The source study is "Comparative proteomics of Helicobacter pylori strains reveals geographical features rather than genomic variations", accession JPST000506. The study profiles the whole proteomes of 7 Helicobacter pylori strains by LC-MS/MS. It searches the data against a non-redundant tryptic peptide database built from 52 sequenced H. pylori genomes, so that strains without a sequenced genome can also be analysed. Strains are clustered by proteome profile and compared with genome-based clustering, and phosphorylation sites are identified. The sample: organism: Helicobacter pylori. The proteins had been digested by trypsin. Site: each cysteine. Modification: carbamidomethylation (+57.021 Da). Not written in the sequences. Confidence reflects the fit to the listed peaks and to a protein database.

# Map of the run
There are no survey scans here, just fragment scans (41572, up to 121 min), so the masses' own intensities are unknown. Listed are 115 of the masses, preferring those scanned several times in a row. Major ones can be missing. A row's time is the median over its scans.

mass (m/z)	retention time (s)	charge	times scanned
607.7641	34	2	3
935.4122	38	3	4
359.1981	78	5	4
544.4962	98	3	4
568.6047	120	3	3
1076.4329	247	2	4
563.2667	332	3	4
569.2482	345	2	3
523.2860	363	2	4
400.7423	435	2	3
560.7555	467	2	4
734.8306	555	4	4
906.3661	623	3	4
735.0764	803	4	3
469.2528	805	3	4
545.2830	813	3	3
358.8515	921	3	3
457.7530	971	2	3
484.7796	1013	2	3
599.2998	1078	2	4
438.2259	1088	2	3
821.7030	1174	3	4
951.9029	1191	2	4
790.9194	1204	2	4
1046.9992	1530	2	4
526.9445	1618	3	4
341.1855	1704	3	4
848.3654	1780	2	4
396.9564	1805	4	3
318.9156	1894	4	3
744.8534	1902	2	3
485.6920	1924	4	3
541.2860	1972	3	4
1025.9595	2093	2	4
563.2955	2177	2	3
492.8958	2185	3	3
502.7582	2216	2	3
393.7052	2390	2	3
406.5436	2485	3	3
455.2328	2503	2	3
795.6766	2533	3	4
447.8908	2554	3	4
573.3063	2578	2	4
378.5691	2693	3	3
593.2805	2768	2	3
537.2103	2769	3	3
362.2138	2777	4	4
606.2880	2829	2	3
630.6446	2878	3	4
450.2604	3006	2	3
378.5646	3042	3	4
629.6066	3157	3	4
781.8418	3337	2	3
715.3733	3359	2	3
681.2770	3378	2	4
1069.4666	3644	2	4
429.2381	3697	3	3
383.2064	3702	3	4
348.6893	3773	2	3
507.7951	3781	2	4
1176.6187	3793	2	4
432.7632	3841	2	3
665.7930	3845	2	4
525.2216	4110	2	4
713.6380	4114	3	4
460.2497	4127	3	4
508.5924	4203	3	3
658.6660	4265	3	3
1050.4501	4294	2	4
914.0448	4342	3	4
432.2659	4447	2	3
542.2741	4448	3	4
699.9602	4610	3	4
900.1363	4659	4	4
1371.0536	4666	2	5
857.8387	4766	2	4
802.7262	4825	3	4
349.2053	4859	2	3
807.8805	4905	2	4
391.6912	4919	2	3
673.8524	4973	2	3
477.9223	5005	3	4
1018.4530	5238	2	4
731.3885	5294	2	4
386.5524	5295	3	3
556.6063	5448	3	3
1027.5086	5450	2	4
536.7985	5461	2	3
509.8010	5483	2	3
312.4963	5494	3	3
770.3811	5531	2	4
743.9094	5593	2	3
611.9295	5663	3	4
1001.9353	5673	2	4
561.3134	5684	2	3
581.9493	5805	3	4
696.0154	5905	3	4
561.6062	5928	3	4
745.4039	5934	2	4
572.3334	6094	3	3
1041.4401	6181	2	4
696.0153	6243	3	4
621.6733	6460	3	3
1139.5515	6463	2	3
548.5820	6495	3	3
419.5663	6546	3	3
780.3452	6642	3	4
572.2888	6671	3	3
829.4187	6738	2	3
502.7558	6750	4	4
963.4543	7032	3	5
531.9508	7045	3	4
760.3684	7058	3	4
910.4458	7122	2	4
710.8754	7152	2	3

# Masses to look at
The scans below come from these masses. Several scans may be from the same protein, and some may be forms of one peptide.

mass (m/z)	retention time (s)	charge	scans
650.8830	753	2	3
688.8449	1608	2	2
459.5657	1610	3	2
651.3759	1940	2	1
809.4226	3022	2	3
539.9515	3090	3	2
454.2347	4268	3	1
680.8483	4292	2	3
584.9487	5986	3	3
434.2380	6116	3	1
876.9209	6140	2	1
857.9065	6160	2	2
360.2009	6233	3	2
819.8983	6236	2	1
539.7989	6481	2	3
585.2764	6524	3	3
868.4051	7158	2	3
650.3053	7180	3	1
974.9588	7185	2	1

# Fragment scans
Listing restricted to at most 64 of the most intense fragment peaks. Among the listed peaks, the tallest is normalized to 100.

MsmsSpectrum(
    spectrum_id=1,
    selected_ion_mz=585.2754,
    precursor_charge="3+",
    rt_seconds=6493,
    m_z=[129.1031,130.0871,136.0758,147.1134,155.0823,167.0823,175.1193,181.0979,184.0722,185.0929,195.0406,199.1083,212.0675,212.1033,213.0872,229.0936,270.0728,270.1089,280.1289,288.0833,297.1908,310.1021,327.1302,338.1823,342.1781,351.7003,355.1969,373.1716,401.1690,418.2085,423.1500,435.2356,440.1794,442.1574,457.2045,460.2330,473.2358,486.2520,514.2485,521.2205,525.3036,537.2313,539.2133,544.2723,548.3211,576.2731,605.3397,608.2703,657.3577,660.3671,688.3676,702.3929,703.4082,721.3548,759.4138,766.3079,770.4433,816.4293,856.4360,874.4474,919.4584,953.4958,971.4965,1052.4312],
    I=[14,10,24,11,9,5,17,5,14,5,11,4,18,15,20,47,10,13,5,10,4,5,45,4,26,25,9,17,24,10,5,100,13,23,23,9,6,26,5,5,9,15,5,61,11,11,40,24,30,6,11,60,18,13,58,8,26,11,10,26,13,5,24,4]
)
Peak assignments: y1 at 175.1193, y2 at 338.1823, y3 at 435.2356, y4 at 548.3211, y5 at 605.3397, y6 at 702.3929, y6^2 at 351.7003, y7 at 759.4138, y8 at 874.4474, y9 at 971.4965, y9^2 at 486.2520, b2 at 229.0936, b3 at 342.1781, b4 at 457.2045, b10 at 1052.4312, y3-NH3 at 418.2085, b2-NH3 at 212.0675, b4-NH3 at 440.1794, b5-NH3 at 537.2313, b7-NH3 at 766.3079, int. GP at 155.0823, int. DP-CO at 185.0929, int. PN at 212.1033, int. DP at 213.0872, int. PN[Deamidated]G at 270.1089, int. DPN at 327.1302, int. DPND at 442.1574, int. PNDPN[Deamidated] at 539.2133, Imm-Y at 136.0758
Likeliest peptide: NNIDPNDPN[Deamidated]GPGLPYR
Conf.: almost certain
Protein: TonB-dependent receptor (DD776_08165, A0A496J8U4)

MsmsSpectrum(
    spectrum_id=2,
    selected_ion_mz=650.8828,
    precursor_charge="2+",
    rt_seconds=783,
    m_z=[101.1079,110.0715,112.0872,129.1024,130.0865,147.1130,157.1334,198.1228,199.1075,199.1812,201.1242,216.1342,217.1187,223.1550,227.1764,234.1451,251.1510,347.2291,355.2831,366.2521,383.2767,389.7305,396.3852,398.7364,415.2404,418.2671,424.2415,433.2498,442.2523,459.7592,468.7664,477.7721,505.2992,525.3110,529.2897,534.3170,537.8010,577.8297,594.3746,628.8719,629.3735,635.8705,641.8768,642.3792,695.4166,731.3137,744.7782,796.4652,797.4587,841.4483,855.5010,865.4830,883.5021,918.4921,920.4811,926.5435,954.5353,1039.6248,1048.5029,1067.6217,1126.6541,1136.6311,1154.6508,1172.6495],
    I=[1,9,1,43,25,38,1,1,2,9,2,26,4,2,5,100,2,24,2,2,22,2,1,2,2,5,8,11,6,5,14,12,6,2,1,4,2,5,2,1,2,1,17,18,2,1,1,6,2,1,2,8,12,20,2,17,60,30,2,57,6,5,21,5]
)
Peak assignments: y1 at 147.1130, y2 at 234.1451, y3 at 347.2291, y4 at 418.2671, y5 at 505.2992, y9 at 918.4921, y10^2 at 537.8010, b2 at 227.1764, b3 at 383.2767, b5 at 594.3746, b6 at 695.4166, b7 at 796.4652, b7^2 at 398.7364, b8 at 883.5021, b8^2 at 442.2523, b9 at 954.5353, b9^2 at 477.7721, b10 at 1067.6217, b10^2 at 534.3170, b11 at 1154.6508, b11^2 at 577.8297, y1-H2O at 129.1024, y1-NH3 at 130.0865, y2-H2O at 216.1342, y2-NH3 at 217.1187, y10-NH3^2 at 529.2897, b3-NH3 at 366.2521, b7-H2O^2 at 389.7305, b8-H2O at 865.4830, b8-H2O^2 at 433.2498, b9-H2O^2 at 468.7664, b10-H2O^2 at 525.3110, b11-H2O at 1136.6311, a2 at 199.1812, a3 at 355.2831, a8 at 855.5010, a9 at 926.5435, a10 at 1039.6248, a11 at 1126.6541, p-H2O^2 at 641.8768, p-NH3^2 at 642.3792, int. LS at 201.1242, Imm-K at 101.1079, Imm-R-NH3 at 112.0872
Likeliest peptide: LLRPNTTSALSK
Conf.: almost certain
Protein: TonB-dependent receptor (DD776_08165, A0A496J8U4)

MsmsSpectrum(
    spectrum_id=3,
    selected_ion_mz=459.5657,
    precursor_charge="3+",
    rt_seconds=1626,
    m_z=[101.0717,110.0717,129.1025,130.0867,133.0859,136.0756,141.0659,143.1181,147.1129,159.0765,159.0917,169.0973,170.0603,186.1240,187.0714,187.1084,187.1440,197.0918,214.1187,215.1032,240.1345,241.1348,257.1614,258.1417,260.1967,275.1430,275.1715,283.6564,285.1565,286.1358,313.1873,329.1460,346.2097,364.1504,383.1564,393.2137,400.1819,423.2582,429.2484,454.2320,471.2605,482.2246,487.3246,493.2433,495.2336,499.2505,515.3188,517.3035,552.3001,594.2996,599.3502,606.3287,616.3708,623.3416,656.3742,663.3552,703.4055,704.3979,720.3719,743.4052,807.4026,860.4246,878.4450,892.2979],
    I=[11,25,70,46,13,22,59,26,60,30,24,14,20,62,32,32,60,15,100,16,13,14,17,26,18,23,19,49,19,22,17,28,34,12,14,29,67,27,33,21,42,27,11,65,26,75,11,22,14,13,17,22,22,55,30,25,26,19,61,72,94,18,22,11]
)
Peak assignments: y1 at 147.1129, y2 at 275.1715, y3 at 346.2097, y4 at 493.2433, y5 at 606.3287, y6 at 663.3552, y7 at 720.3719, y8 at 807.4026, y9 at 878.4450, b2 at 187.0714, b3 at 286.1358, b4 at 400.1819, b5 at 499.2505, y1-H2O at 129.1025, y1-NH3 at 130.0867, y2-H2O at 257.1614, y4-CH4SO at 429.2484, y6-CH4SO at 599.3502, y7-CH4SO at 656.3742, y8-CH4SO at 743.4052, y9-H2O at 860.4246, b4-NH3 at 383.1564, b5-NH3 at 482.2246, a2 at 159.0765, a3 at 258.1417, int. NVA at 285.1565, int. VNV at 313.1873, int. DVN at 329.1460, Imm-Q at 101.0717
Likeliest peptide: ADVNVASGGLM[Oxidation]AQK
Conf.: almost certain
Protein: TonB-dependent receptor (DD776_08165, A0A496J8U4)

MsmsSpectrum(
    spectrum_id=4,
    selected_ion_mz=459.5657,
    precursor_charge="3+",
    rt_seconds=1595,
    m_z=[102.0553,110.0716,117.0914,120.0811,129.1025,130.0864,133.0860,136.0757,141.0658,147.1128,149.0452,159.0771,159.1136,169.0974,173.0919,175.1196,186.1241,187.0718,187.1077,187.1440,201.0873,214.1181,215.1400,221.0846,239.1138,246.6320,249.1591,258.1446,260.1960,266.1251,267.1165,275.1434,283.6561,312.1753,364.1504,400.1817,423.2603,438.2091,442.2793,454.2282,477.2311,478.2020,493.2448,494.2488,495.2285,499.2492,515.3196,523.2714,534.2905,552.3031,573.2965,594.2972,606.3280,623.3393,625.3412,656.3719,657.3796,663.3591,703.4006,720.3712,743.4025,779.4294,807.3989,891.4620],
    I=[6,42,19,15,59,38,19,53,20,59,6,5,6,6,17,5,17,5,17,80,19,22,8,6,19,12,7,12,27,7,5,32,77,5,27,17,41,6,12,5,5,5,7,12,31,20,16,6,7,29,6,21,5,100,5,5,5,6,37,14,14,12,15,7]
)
The same precursor as scan 3. Recurring here: that scan's b4, b5, y1, y4, y5, y6, y7 and y8.
Peak assignments: y1 at 147.1128, y4 at 493.2448, y5 at 606.3280, y6 at 663.3591, y7 at 720.3712, y8 at 807.3989, b2 at 187.0718, b4 at 400.1817, b5 at 499.2492, y1-H2O at 129.1025, y1-NH3 at 130.0864, y7-CH4SO at 656.3719, y8-CH4SO at 743.4025, a2 at 159.0771, a3 at 258.1446
Likeliest peptide: ADVNVASGGLM[Oxidation]AQK
Conf.: almost certain
Protein: TonB-dependent receptor (DD776_08165, A0A496J8U4)

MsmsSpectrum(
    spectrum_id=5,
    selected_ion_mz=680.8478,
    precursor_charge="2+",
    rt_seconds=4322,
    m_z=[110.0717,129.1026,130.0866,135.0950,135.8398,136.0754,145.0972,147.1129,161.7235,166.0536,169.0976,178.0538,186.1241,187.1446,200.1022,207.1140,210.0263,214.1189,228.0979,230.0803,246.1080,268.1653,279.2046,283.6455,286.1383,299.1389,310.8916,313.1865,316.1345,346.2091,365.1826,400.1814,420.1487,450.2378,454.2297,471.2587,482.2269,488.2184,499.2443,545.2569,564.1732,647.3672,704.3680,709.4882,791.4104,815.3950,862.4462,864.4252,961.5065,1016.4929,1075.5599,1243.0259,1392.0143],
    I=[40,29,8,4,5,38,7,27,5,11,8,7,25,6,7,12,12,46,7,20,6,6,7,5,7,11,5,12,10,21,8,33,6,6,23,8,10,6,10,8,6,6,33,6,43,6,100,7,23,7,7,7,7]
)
Against scan 3, this peptide measures about 15.99 Da lighter. Recurring here: scan 3's b3, b4, b5, y1 and y3. Shifted by that mass: scan 3's y6 to 647.3672, y7 to 704.3680, y8 to 791.4104, y9 to 862.4462.
Peak assignments: y1 at 147.1129, y3 at 346.2091, y6 at 647.3672, y7 at 704.3680, y8 at 791.4104, y9 at 862.4462, y10 at 961.5065, y11 at 1075.5599, b3 at 286.1383, b4 at 400.1814, b5 at 499.2443, y1-H2O at 129.1026, y1-NH3 at 130.0866, b5-NH3 at 482.2269, a5 at 471.2587, int. VN-CO at 186.1241, int. AQ at 200.1022, int. VN at 214.1189, int. VNV at 313.1865
Likeliest peptide: ADVNVASGGLMAQK
Conf.: almost certain
Protein: TonB-dependent receptor (DD776_08165, A0A496J8U4)

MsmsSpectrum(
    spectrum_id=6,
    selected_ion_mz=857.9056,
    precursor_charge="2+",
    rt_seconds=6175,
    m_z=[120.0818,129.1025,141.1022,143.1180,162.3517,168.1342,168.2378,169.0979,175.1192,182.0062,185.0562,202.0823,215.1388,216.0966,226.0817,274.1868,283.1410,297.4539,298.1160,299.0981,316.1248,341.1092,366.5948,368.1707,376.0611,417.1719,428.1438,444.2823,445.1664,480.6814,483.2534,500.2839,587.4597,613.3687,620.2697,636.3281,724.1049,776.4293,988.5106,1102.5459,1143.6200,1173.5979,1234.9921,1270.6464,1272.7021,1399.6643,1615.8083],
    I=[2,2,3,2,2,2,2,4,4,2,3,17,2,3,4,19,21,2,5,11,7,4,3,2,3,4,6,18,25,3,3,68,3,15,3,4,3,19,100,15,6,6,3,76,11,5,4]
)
Peak assignments: y1 at 175.1192, y2 at 274.1868, y4 at 500.2839, y5 at 613.3687, y6 at 776.4293, y8 at 988.5106, y9 at 1102.5459, y10 at 1173.5979, y11 at 1270.6464, b2 at 202.0823, b3 at 316.1248, b4 at 445.1664, y4-NH3 at 483.2534, b2-NH3 at 185.0562, b3-H2O at 298.1160, b3-NH3 at 299.0981, b4-NH3 at 428.1438, a4 at 417.1719, int. PA-CO at 141.1022, int. PA at 169.0979, int. PAN at 283.1410
Likeliest peptide: NSNEPANPDYIPEVR
Conf.: almost certain
Protein: TonB-dependent receptor (DD776_08165, A0A496J8U4)

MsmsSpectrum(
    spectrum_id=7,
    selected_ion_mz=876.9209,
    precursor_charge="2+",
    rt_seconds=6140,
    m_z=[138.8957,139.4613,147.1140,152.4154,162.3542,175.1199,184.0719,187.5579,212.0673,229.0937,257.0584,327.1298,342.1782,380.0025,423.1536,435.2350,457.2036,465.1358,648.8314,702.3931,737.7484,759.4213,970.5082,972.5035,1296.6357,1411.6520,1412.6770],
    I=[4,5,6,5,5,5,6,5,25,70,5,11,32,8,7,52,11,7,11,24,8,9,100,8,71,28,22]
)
Compared with scan 1, the neutral mass is about 0.98 Da lighter. Shared peaks include scan 1's b2, b3, b4, y1, y3, y6 and y7. Shifted by that mass: scan 1's y9 to 970.5082.
Peak assignments: y1 at 175.1199, y3 at 435.2350, y6 at 702.3931, y7 at 759.4213, y9 at 970.5082, y12 at 1296.6357, y12^2 at 648.8314, y13 at 1411.6520, b2 at 229.0937, b3 at 342.1782, b4 at 457.2036, b2-NH3 at 212.0673, int. DPN at 327.1298
Likeliest peptide: NNIDPNDPNGPGLPYR
Conf.: almost certain
Protein: TonB-dependent receptor (DD776_08165, A0A496J8U4)

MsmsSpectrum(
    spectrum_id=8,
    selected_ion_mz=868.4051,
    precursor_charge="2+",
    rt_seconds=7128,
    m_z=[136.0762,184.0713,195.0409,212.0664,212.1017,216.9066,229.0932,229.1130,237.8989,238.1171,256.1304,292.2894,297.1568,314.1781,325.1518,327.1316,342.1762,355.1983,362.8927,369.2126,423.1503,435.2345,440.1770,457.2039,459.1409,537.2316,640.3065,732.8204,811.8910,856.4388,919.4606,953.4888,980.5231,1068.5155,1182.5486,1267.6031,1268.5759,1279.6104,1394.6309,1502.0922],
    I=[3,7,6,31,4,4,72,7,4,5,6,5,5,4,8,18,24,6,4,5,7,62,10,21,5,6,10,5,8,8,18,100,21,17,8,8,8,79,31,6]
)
Relative to scan 7, the neutral mass is about 17.03 Da lighter. Recurring here: scan 7's b2, b3, b4 and y3. Shifted by that mass, divided by the ion's charge: that scan's y9 to 953.4888, y12 to 1279.6104, y12^2 to 640.3065, y13 to 1394.6309.
Peak assignments: y3 at 435.2345, y8 at 856.4388, y9 at 953.4888, y10 at 1068.5155, y11 at 1182.5486, y12 at 1279.6104, y12^2 at 640.3065, y13 at 1394.6309, b2 at 229.0932, b3 at 342.1762, b4 at 457.2039, b2-NH3 at 212.0664, b3-NH3 at 325.1518, b4-NH3 at 440.1770, b5-NH3 at 537.2316, a3 at 314.1781, int. PN at 212.1017, int. DPN at 327.1316, Imm-Y at 136.0762
Likeliest peptide: NNIDPNDPN[Ammonia-loss]GPGLPYR
Conf.: more likely than not
Protein: TonB-dependent receptor (DD776_08165, A0A496J8U4), if the peptide is right

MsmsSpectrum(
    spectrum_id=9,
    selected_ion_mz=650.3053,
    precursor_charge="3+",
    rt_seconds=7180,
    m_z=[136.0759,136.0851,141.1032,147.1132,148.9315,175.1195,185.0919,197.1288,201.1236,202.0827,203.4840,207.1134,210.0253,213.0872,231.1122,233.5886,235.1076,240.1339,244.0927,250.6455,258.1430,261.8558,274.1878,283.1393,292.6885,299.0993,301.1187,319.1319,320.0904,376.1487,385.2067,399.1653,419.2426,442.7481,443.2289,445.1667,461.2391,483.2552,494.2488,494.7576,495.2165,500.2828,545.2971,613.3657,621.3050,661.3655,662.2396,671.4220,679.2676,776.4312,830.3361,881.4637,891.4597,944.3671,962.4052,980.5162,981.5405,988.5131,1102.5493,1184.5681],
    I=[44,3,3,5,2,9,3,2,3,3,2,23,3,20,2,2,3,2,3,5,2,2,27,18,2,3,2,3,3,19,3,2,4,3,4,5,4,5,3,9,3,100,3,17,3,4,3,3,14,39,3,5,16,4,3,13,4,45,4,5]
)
Relative to scan 6, this peptide measures about 234.10 Da heavier. Shared peaks include that scan's y1, y2, y4, y5, y6, y8 and y9. Shifted by that mass: that scan's b4 to 679.2676 (b6 here).
Peak assignments: y1 at 175.1195, y2 at 274.1878, y4 at 500.2828, y4^2 at 250.6455, y5 at 613.3657, y6 at 776.4312, y7 at 891.4597, y8 at 988.5131, y8^2 at 494.7576, y9 at 1102.5493, b2 at 235.1076, b6 at 679.2676, y4-NH3 at 483.2552, b6-NH3 at 662.2396, b8-NH3 at 830.3361, b9-NH3 at 944.3671, a2 at 207.1134, int. PD-CO at 185.0919, int. NS at 202.0827, int. PD at 213.0872, int. NE at 244.0927, int. PAN at 283.1393, int. PDY at 376.1487, int. NSNE at 445.1667, int. PANPD at 495.2165, Imm-Y at 136.0759
Likeliest peptide: AYNSNEPANPDYIPEVR
Conf.: almost certain
Protein: TonB-dependent receptor (DD776_08165, A0A496J8U4)

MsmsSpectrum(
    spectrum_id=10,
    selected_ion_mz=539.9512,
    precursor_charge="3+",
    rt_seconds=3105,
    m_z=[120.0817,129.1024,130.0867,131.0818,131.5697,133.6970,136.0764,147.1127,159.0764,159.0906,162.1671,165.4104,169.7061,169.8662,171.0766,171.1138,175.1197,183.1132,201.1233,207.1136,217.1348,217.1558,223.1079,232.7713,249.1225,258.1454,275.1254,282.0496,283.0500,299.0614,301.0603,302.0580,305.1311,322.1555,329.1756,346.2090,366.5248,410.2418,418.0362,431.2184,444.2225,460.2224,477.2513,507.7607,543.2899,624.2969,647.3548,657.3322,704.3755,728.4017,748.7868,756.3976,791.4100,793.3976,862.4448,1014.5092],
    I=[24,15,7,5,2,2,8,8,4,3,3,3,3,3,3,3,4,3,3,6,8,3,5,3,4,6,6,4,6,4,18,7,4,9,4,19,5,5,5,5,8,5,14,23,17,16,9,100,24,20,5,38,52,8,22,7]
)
Against scan 5, the neutral mass is about 257.15 Da heavier. The peaks in common include scan 5's y1, y3, y6, y7, y8 and y9. Moved by the same mass: scan 5's b3 to 543.2899 (b5 here), b4 to 657.3322 (b6 here), b5 to 756.3976 (b7 here).
Peak assignments: y1 at 147.1127, y3 at 346.2090, y4 at 477.2513, y6 at 647.3548, y7 at 704.3755, y8 at 791.4100, y9 at 862.4448, b4 at 444.2225, b5 at 543.2899, b6 at 657.3322, b7 at 756.3976, y1-H2O at 129.1024, y1-NH3 at 130.0867, y2-NH3 at 258.1454, y4-NH3 at 460.2224, a7 at 728.4017, int. AS-CO at 131.0818, int. AS at 159.0764, int. VA at 171.1138
Likeliest peptide: TRADVNVASGGLMAQK
Conf.: almost certain
Protein: TonB-dependent receptor (DD776_08165, A0A496J8U4)

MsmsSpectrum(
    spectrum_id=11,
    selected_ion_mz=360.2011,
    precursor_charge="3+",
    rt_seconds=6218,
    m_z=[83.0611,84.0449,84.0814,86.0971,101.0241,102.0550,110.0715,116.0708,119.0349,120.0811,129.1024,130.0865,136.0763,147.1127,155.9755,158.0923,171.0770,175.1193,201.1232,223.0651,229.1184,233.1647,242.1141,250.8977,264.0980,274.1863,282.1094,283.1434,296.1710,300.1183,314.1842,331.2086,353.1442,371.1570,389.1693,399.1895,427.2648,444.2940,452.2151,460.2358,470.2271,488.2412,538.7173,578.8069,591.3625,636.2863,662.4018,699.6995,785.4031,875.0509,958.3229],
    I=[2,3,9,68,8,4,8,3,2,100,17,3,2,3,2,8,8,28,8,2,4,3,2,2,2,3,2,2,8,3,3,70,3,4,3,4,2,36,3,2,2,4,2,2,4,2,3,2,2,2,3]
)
Peak assignments: y1 at 175.1193, y2 at 274.1863, y3 at 331.2086, y4 at 444.2940, y5 at 591.3625, y6 at 662.4018, b2 at 229.1184, b5 at 488.2412, y1-NH3 at 158.0923, y3-NH3 at 314.1842, y4-NH3 at 427.2648, b4-H2O at 399.1895, b5-H2O at 470.2271, a2 at 201.1232, int. ESTA at 389.1693, Imm-E-H2O at 84.0449, Imm-L/I at 86.0971, Imm-E at 102.0550, Imm-F at 120.0811
Likeliest peptide: VESTAFLGVR
Conf.: almost certain
Protein: TonB-dependent receptor (DD776_08165, A0A496J8U4)

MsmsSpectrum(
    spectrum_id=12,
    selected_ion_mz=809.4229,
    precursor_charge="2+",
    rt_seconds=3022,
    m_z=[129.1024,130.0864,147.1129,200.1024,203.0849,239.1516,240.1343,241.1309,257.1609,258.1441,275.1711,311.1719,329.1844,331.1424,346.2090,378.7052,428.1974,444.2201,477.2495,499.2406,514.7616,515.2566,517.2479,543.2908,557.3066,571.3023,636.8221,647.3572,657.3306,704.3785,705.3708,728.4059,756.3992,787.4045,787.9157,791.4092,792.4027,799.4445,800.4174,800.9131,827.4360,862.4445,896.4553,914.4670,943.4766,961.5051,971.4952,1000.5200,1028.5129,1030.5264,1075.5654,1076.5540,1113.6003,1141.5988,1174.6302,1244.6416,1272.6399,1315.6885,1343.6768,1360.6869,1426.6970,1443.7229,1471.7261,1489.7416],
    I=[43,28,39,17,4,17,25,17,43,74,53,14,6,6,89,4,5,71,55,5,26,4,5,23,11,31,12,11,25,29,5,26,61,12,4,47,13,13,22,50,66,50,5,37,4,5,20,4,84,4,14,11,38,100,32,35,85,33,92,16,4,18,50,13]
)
The same neutral mass as scan 10, in a different charge state. The peaks in common include scan 10's b7, y1, y3, y4, y6, y7, y8 and y9.
Peak assignments: y1 at 147.1129, y2 at 275.1711, y3 at 346.2090, y4 at 477.2495, y6 at 647.3572, y7 at 704.3785, y8 at 791.4092, y9 at 862.4445, y10 at 961.5051, y11 at 1075.5654, y12 at 1174.6302, y14 at 1360.6869, b4 at 444.2201, b5 at 543.2908, b6 at 657.3306, b7 at 756.3992, b8 at 827.4360, b9 at 914.4670, b10 at 971.4952, b11 at 1028.5129, b11^2 at 514.7616, b12 at 1141.5988, b12^2 at 571.3023, b13 at 1272.6399, b13^2 at 636.8221, b14 at 1343.6768, b15 at 1471.7261, y1-H2O at 129.1024, y1-NH3 at 130.0864, y2-H2O at 257.1609, y2-NH3 at 258.1441, y3-NH3 at 329.1844, b2-NH3 at 241.1309, b9-H2O at 896.4553, a7 at 728.4059, a8 at 799.4445, a11 at 1000.5200, a12 at 1113.6003, a13 at 1244.6416, a14 at 1315.6885, p-H2O^2 at 800.4174, p-NH3^2 at 800.9131, int. AQ at 200.1024, int. MA at 203.0849, int. MAQ at 331.1424
Likeliest peptide: TRADVNVASGGLMAQK
Conf.: almost certain
Protein: TonB-dependent receptor (DD776_08165, A0A496J8U4)

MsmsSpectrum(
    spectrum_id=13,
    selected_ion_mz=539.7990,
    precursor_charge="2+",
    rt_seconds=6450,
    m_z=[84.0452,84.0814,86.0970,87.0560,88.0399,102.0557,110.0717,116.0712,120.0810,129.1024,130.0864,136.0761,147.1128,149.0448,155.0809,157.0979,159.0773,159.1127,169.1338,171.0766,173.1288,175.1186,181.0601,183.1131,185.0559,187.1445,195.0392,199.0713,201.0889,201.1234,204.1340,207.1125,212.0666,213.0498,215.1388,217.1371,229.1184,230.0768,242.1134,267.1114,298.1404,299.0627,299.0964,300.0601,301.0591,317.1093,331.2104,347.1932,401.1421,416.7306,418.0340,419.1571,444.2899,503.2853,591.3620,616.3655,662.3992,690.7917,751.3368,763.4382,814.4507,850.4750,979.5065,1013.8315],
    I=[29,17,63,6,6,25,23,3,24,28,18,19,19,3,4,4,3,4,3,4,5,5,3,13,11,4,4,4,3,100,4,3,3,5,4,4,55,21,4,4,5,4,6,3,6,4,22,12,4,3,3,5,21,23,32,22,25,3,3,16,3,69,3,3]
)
The same neutral mass as scan 11, at another charge, but 4 min later. Recurring here: that scan's b2, y1, y3, y4, y5 and y6.
Peak assignments: y1 at 175.1186, y3 at 331.2104, y4 at 444.2899, y5 at 591.3620, y6 at 662.3992, y7 at 763.4382, y8 at 850.4750, y9 at 979.5065, b2 at 229.1184, y8-H2O^2 at 416.7306, b3-H2O at 298.1404, a2 at 201.1234, int. GV-CO at 129.1024, int. GV at 157.0979, Imm-E-H2O at 84.0452, Imm-L/I at 86.0970, Imm-E at 102.0557, Imm-F at 120.0810
Likeliest peptide: VESTAFLGVR
Conf.: almost certain
Protein: TonB-dependent receptor (DD776_08165, A0A496J8U4)

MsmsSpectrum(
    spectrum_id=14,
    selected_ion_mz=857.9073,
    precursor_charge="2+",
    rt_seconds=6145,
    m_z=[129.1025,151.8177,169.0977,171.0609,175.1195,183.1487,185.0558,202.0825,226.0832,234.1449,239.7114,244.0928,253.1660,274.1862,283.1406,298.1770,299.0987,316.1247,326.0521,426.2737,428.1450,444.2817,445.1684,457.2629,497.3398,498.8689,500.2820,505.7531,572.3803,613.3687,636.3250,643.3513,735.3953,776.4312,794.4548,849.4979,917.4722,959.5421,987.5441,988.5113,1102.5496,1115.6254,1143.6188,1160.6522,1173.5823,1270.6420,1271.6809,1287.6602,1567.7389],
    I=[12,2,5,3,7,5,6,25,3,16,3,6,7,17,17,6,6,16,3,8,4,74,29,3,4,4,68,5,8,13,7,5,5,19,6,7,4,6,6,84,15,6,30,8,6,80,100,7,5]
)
The same precursor as scan 6. Shared peaks include scan 6's y2, y4, y5, y6, y8, y9, y10 and y11.
Peak assignments: y1 at 175.1195, y2 at 274.1862, y4 at 500.2820, y5 at 613.3687, y6 at 776.4312, y8 at 988.5113, y9 at 1102.5496, y10 at 1173.5823, y11 at 1270.6420, b2 at 202.0825, b3 at 316.1247, b4 at 445.1684, b2-NH3 at 185.0558, b3-NH3 at 299.0987, b4-NH3 at 428.1450, int. PA at 169.0977, int. NE-H2O at 226.0832, int. NE at 244.0928, int. PAN at 283.1406
Likeliest peptide: NSNEPANPDYIPEVR
Conf.: almost certain
Protein: TonB-dependent receptor (DD776_08165, A0A496J8U4)

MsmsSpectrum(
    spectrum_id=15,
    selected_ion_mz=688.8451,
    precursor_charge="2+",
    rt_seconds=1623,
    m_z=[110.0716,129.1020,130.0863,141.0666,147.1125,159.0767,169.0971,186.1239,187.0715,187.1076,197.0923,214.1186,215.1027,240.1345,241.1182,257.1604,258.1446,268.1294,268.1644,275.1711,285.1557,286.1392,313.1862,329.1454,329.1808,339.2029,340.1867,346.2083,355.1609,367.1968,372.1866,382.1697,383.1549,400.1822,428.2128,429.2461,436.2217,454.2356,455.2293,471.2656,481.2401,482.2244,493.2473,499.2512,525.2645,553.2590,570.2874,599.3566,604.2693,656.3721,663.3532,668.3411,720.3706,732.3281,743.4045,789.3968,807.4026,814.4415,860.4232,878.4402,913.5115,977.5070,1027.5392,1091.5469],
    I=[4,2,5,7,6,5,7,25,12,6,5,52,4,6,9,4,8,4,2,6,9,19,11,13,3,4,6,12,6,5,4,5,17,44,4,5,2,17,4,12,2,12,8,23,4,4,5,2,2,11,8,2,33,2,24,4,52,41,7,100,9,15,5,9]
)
The same neutral mass as scan 3, at another charge and at about the same time. The peaks in common include that scan's y1, y2, y3, y4, y6, y7, y8 and y9.
Peak assignments: y1 at 147.1125, y2 at 275.1711, y3 at 346.2083, y4 at 493.2473, y6 at 663.3532, y7 at 720.3706, y8 at 807.4026, y9 at 878.4402, y10 at 977.5070, y11 at 1091.5469, b2 at 187.0715, b3 at 286.1392, b4 at 400.1822, b5 at 499.2512, b6 at 570.2874, y1-H2O at 129.1020, y1-NH3 at 130.0863, y2-H2O at 257.1604, y3-NH3 at 329.1808, y4-CH4SO at 429.2461, y7-CH4SO at 656.3721, y8-CH4SO at 743.4045, y8-H2O at 789.3968, y9-CH4SO at 814.4415, y9-H2O at 860.4232, y10-CH4SO at 913.5115, b3-H2O at 268.1294, b4-H2O at 382.1697, b4-NH3 at 383.1549, b5-H2O at 481.2401, b5-NH3 at 482.2244, b6-NH3 at 553.2590, a2 at 159.0767, a3 at 258.1446, a4 at 372.1866, int. VN-CO at 186.1239, int. DV-CO at 187.1076, int. VN at 214.1186, int. DV at 215.1027, int. NVA at 285.1557, int. VNV at 313.1862, int. DVN at 329.1454, int. DVNV at 428.2128
Likeliest peptide: ADVNVASGGLM[Oxidation]AQK
Conf.: almost certain
Protein: TonB-dependent receptor (DD776_08165, A0A496J8U4)

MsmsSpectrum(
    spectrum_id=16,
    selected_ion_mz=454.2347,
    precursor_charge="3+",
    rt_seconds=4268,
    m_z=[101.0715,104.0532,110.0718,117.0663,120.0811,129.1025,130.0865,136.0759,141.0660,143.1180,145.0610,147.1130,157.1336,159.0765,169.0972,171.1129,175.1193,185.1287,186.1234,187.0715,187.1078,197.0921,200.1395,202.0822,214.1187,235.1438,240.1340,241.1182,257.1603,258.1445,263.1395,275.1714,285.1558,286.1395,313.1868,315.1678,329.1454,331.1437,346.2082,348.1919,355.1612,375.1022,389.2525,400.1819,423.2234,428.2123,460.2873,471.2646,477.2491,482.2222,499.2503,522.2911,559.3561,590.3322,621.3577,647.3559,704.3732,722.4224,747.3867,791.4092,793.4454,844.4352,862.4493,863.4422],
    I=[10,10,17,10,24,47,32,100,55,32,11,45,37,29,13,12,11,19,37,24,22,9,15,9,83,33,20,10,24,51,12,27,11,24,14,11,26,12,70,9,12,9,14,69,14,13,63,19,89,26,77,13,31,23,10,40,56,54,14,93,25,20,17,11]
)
The same neutral mass as scan 5, at another charge. The peaks in common include scan 5's b4, b5, y1, y3, y6, y7, y8 and y9.
Peak assignments: y1 at 147.1130, y2 at 275.1714, y3 at 346.2082, y4 at 477.2491, y5 at 590.3322, y6 at 647.3559, y7 at 704.3732, y8 at 791.4092, y9 at 862.4493, b2 at 187.0715, b3 at 286.1395, b4 at 400.1819, b5 at 499.2503, y1-H2O at 129.1025, y1-NH3 at 130.0865, y2-H2O at 257.1603, y9-H2O at 844.4352, b5-NH3 at 482.2222, a2 at 159.0765, a3 at 258.1445, int. SG-CO at 117.0663, int. VA-CO at 143.1180, int. SG at 145.0610, int. VA at 171.1129, int. VN-CO at 186.1234, int. SGG at 202.0822, int. VN at 214.1187, int. NVA at 285.1558, int. VNV at 313.1868, int. VASG at 315.1678, int. DVN at 329.1454, int. MAQ at 331.1437, int. DVNV at 428.2123, Imm-Q at 101.0715, Imm-M at 104.0532
Likeliest peptide: ADVNVASGGLMAQK
Conf.: almost certain
Protein: TonB-dependent receptor (DD776_08165, A0A496J8U4)

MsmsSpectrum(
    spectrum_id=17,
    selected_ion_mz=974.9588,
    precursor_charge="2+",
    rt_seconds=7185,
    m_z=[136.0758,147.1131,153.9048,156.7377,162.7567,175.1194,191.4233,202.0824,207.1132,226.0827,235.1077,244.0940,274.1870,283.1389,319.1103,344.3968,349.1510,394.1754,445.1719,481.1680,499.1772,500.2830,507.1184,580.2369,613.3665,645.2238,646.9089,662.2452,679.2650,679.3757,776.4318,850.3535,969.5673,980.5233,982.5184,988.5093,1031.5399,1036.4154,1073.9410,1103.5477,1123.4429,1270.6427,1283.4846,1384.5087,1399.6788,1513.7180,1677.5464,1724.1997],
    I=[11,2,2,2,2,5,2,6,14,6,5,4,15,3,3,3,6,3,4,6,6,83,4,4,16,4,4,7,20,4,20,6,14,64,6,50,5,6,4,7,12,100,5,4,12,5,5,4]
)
Same neutral mass as scan 9, at another charge and at about the same time. Recurring here: scan 9's b2, b6, y1, y2, y4, y5, y6 and y8.
Peak assignments: y1 at 175.1194, y2 at 274.1870, y4 at 500.2830, y5 at 613.3665, y6 at 776.4318, y8 at 988.5093, y11 at 1270.6427, y12 at 1399.6788, y13 at 1513.7180, b2 at 235.1077, b3 at 349.1510, b6 at 679.2650, b6-NH3 at 662.2452, a2 at 207.1132, int. NS at 202.0824, int. NE-H2O at 226.0827, int. NE at 244.0940, int. PAN at 283.1389, Imm-Y at 136.0758
Likeliest peptide: AYNSNEPANPDYIPEVR
Conf.: almost certain
Protein: TonB-dependent receptor (DD776_08165, A0A496J8U4)

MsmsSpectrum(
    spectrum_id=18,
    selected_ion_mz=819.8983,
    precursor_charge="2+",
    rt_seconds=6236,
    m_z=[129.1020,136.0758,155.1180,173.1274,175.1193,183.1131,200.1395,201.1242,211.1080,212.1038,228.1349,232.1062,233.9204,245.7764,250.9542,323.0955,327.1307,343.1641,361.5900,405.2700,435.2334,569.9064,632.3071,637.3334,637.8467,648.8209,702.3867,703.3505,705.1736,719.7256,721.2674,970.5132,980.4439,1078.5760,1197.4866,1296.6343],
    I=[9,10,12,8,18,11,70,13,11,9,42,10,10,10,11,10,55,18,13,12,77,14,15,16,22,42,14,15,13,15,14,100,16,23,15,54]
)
Compared with scan 7, the neutral mass is about 114.05 Da lighter. Shared peaks include scan 7's y1, y3, y9, y12 and y12^2. Shifted by that mass: that scan's b3 to 228.1349 (b2 here), b4 to 343.1641 (b3 here).
Peak assignments: y1 at 175.1193, y3 at 435.2334, y9 at 970.5132, y12 at 1296.6343, y12^2 at 648.8209, b2 at 228.1349, b3 at 343.1641, b2-NH3 at 211.1080, a2 at 200.1395, int. PN at 212.1038, int. DPN at 327.1307, Imm-Y at 136.0758
Likeliest peptide: NIDPNDPNGPGLPYR
Conf.: highly likely
Protein: TonB-dependent receptor (DD776_08165, A0A496J8U4)

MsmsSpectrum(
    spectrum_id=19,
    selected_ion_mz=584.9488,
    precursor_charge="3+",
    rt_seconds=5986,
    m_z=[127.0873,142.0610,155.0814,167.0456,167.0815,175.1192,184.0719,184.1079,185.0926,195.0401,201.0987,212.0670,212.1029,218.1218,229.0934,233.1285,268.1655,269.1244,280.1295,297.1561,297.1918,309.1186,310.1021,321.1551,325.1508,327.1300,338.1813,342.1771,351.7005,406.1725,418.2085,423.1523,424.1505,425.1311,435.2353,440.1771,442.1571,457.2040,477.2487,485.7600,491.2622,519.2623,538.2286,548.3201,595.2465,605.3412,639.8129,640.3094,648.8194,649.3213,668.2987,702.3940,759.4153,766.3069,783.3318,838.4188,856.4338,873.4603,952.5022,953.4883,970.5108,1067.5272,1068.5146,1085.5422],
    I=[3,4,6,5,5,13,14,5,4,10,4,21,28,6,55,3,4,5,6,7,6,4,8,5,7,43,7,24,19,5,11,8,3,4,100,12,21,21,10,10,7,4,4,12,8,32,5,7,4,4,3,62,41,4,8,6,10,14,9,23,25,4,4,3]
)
Same neutral mass as scan 7, in a different charge state, but 3 min earlier. The peaks in common include scan 7's b3, b4, y1, y3, y6, y7, y9 and y12^2.
Peak assignments: y1 at 175.1192, y2 at 338.1813, y3 at 435.2353, y3^2 at 218.1218, y4 at 548.3201, y5 at 605.3412, y6 at 702.3940, y6^2 at 351.7005, y7 at 759.4153, y8 at 873.4603, y9 at 970.5108, y9^2 at 485.7600, y10 at 1085.5422, y12^2 at 648.8194, b2 at 229.0934, b3 at 342.1771, b4 at 457.2040, b6 at 668.2987, b7 at 783.3318, y2-NH3 at 321.1551, y3-NH3 at 418.2085, y8-NH3 at 856.4338, y9-NH3 at 953.4883, y9-NH3^2 at 477.2487, y10-H2O at 1067.5272, y10-NH3 at 1068.5146, y12-H2O^2 at 639.8129, y12-NH3^2 at 640.3094, b2-NH3 at 212.0670, b3-NH3 at 325.1508, b4-NH3 at 440.1771, b7-NH3 at 766.3069, a2 at 201.0987, int. GP-CO at 127.0873, int. GP at 155.0814, int. PN-CO at 184.1079, int. PN at 212.1029, int. PGL at 268.1655, int. PNG at 269.1244, int. DPN at 327.1300, int. DPND at 442.1571, int. PNDPN at 538.2286, int. PNDPNG at 595.2465, y12^2 M+1 at 649.3213
Likeliest peptide: NNIDPNDPNGPGLPYR
Conf.: almost certain
Protein: TonB-dependent receptor (DD776_08165, A0A496J8U4)

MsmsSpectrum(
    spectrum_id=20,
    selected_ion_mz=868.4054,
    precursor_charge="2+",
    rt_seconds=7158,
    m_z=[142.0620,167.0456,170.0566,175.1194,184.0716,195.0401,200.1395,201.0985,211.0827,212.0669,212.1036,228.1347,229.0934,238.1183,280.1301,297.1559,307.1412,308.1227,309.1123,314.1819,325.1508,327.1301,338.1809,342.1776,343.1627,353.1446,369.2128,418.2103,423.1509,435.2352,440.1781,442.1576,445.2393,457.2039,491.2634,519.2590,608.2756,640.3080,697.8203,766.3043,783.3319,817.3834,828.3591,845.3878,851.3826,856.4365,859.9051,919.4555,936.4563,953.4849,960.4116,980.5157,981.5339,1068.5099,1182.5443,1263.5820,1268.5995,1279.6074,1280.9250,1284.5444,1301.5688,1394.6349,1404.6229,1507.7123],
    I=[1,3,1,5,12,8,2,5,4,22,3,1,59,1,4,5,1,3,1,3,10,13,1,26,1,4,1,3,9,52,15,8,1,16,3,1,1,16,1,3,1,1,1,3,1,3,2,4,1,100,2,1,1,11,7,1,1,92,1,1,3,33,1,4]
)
Against scan 19, this peptide measures about 17.03 Da lighter. Shared peaks include scan 19's b2, b3, b4, b7, y1, y2 and y3. Moved by the same mass, divided by the ion's charge: that scan's y8 to 856.4365, y9 to 953.4849, y10 to 1068.5099, y12^2 to 640.3080.
Peak assignments: y1 at 175.1194, y2 at 338.1809, y3 at 435.2352, y8 at 856.4365, y9 at 953.4849, y10 at 1068.5099, y11 at 1182.5443, y12 at 1279.6074, y12^2 at 640.3080, y13 at 1394.6349, y13^2 at 697.8203, y14 at 1507.7123, b2 at 229.0934, b3 at 342.1776, b4 at 457.2039, b7 at 783.3319, b13 at 1301.5688, y3-NH3 at 418.2103, y9-NH3 at 936.4563, b2-H2O at 211.0827, b2-NH3 at 212.0669, b3-NH3 at 325.1508, b4-NH3 at 440.1781, b7-NH3 at 766.3043, b13-NH3 at 1284.5444, a2 at 201.0985, a3 at 314.1819, int. NI-CO at 200.1395, int. PN at 212.1036, int. NI at 228.1347, int. DPN at 327.1301, int. NID at 343.1627, int. DPND at 442.1576, int. PN[Ammonia-loss]GPGL at 519.2590
Likeliest peptide: NNIDPNDPN[Ammonia-loss]GPGLPYR
Conf.: more likely than not
Protein: TonB-dependent receptor (DD776_08165, A0A496J8U4), if the peptide is right

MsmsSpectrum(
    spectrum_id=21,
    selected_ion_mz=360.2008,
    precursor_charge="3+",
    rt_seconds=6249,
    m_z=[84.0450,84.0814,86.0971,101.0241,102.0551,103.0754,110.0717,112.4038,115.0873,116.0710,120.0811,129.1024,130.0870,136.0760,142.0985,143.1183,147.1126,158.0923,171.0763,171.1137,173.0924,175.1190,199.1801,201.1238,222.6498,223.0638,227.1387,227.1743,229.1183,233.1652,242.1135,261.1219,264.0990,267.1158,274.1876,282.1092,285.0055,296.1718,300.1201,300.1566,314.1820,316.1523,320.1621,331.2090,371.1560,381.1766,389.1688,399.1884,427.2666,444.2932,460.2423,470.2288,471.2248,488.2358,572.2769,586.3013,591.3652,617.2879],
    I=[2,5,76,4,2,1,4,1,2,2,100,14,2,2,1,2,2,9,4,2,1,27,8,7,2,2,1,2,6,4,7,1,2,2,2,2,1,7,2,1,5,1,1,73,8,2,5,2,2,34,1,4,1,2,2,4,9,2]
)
Same precursor as scan 11. Shared peaks include scan 11's b2, b5, y1, y2, y3, y4 and y5.
Peak assignments: y1 at 175.1190, y2 at 274.1876, y3 at 331.2090, y4 at 444.2932, y4^2 at 222.6498, y5 at 591.3652, b2 at 229.1183, b3 at 316.1523, b5 at 488.2358, y1-NH3 at 158.0923, y3-NH3 at 314.1820, y4-NH3 at 427.2666, b4-H2O at 399.1884, b5-H2O at 470.2288, b6-H2O at 617.2879, a2 at 201.1238, a5 at 460.2423, int. LG-CO at 143.1183, int. LG at 171.1137, int. TA at 173.0924, int. TAF at 320.1621, int. ESTA at 389.1688, Imm-E-H2O at 84.0450, Imm-L/I at 86.0971, Imm-E at 102.0551, Imm-F at 120.0811
Likeliest peptide: VESTAFLGVR
Conf.: almost certain
Protein: TonB-dependent receptor (DD776_08165, A0A496J8U4)

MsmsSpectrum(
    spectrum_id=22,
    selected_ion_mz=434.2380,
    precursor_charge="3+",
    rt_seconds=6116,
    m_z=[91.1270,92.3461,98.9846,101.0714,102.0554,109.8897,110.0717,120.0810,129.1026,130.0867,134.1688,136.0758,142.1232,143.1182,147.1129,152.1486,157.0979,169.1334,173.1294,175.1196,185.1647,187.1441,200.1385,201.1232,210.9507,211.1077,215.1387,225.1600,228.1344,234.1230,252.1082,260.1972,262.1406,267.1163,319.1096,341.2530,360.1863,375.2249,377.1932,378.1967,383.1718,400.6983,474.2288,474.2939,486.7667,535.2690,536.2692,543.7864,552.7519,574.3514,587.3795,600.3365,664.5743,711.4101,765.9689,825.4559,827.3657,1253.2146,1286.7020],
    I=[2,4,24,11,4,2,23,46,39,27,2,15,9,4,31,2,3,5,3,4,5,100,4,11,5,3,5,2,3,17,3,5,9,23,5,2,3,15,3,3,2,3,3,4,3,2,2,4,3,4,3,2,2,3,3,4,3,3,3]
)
Peak assignments: y1 at 147.1129, y2 at 260.1972, y5 at 574.3514, y6 at 711.4101, y7 at 825.4559, y8^2 at 486.7667, y9^2 at 543.7864, y10^2 at 600.3365, b2 at 215.1387, y1-H2O at 129.1026, y1-NH3 at 130.0867, y9-NH3^2 at 535.2690, a2 at 187.1441, int. LS-CO at 173.1294, int. IN-CO at 200.1385, int. LS at 201.1232, int. IN at 228.1344, int. NH at 252.1082, Imm-H at 110.0717, Imm-F at 120.0810
Likeliest peptide: TINFNHNLSLK
Conf.: almost certain
Protein: TonB-dependent receptor (DD776_08165, A0A496J8U4)

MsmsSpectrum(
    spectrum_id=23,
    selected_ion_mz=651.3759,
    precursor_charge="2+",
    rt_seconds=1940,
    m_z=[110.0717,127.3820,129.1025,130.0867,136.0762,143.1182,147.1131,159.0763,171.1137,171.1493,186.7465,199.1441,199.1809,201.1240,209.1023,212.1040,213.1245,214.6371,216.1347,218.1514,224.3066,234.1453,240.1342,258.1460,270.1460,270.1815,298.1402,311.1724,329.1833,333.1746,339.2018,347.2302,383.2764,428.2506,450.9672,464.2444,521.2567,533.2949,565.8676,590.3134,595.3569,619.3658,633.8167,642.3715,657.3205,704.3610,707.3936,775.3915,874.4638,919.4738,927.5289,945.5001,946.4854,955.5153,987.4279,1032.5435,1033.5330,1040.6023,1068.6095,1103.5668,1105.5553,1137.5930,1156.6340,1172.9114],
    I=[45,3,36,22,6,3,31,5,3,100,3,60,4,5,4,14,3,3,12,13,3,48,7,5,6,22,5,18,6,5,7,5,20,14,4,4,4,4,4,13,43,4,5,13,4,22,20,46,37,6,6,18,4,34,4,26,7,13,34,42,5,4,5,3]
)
Compared with scan 2, this peptide measures about 0.99 Da heavier. Shared peaks include that scan's b3, y1, y2 and y3. Shifted by that mass: that scan's b5 to 595.3569, b9 to 955.5153, b10 to 1068.6095, y9 to 919.4738.
Peak assignments: y1 at 147.1131, y2 at 234.1453, y3 at 347.2302, y7 at 707.3936, y9 at 919.4738, b3 at 383.2764, b5 at 595.3569, b9 at 955.5153, b10 at 1068.6095, y1-H2O at 129.1025, y1-NH3 at 130.0867, y2-H2O at 216.1347, a2 at 199.1809, a9 at 927.5289, p-H2O^2 at 642.3715
Likeliest peptide: LLRPN[Deamidated]TTSALSK
Conf.: more likely than not
Protein: TonB-dependent receptor (DD776_08165, A0A496J8U4), if the peptide is right

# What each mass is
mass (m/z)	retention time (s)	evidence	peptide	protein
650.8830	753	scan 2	LLRPNTTSALSK	TonB-dependent receptor (A0A496J8U4)
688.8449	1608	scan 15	ADVNVASGGLM[Oxidation]AQK	TonB-dependent receptor (A0A496J8U4)
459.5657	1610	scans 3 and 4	ADVNVASGGLM[Oxidation]AQK	TonB-dependent receptor (A0A496J8U4)
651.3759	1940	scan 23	LLRPN[Deamidated]TTSALSK (uncertain)	TonB-dependent receptor (A0A496J8U4), if the peptide is right
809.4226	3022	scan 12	TRADVNVASGGLMAQK	TonB-dependent receptor (A0A496J8U4)
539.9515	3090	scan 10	TRADVNVASGGLMAQK	TonB-dependent receptor (A0A496J8U4)
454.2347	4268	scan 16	ADVNVASGGLMAQK	TonB-dependent receptor (A0A496J8U4)
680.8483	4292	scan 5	ADVNVASGGLMAQK	TonB-dependent receptor (A0A496J8U4)
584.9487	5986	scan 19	NNIDPNDPNGPGLPYR	TonB-dependent receptor (A0A496J8U4)
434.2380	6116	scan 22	TINFNHNLSLK	TonB-dependent receptor (A0A496J8U4)
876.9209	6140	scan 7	NNIDPNDPNGPGLPYR	TonB-dependent receptor (A0A496J8U4)
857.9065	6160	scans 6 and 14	NSNEPANPDYIPEVR	TonB-dependent receptor (A0A496J8U4)
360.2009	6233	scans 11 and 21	VESTAFLGVR	TonB-dependent receptor (A0A496J8U4)
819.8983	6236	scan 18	NIDPNDPNGPGLPYR	TonB-dependent receptor (A0A496J8U4)
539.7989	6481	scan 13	VESTAFLGVR	TonB-dependent receptor (A0A496J8U4)
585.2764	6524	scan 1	NNIDPNDPN[Deamidated]GPGLPYR	TonB-dependent receptor (A0A496J8U4)
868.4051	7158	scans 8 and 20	NNIDPNDPN[Ammonia-loss]GPGLPYR (uncertain)	TonB-dependent receptor (A0A496J8U4), if the peptide is right
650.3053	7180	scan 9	AYNSNEPANPDYIPEVR	TonB-dependent receptor (A0A496J8U4)
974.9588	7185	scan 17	AYNSNEPANPDYIPEVR	TonB-dependent receptor (A0A496J8U4)

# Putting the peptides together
- Scans 1, 2, 3, 4, 5, 6, 7, 9, 10, 11, 12, 13, 14, 15, 16, 17, 18, 19, 21 and 22: 9 peptides of TonB-dependent receptor (DD776_08165, A0A496J8U4). These scans cover residues 66-81, 264-275, 297-307, 321-330, 342-358 and 511-526 of its 879 residues. Scans 8, 20 and 23 may belong here too.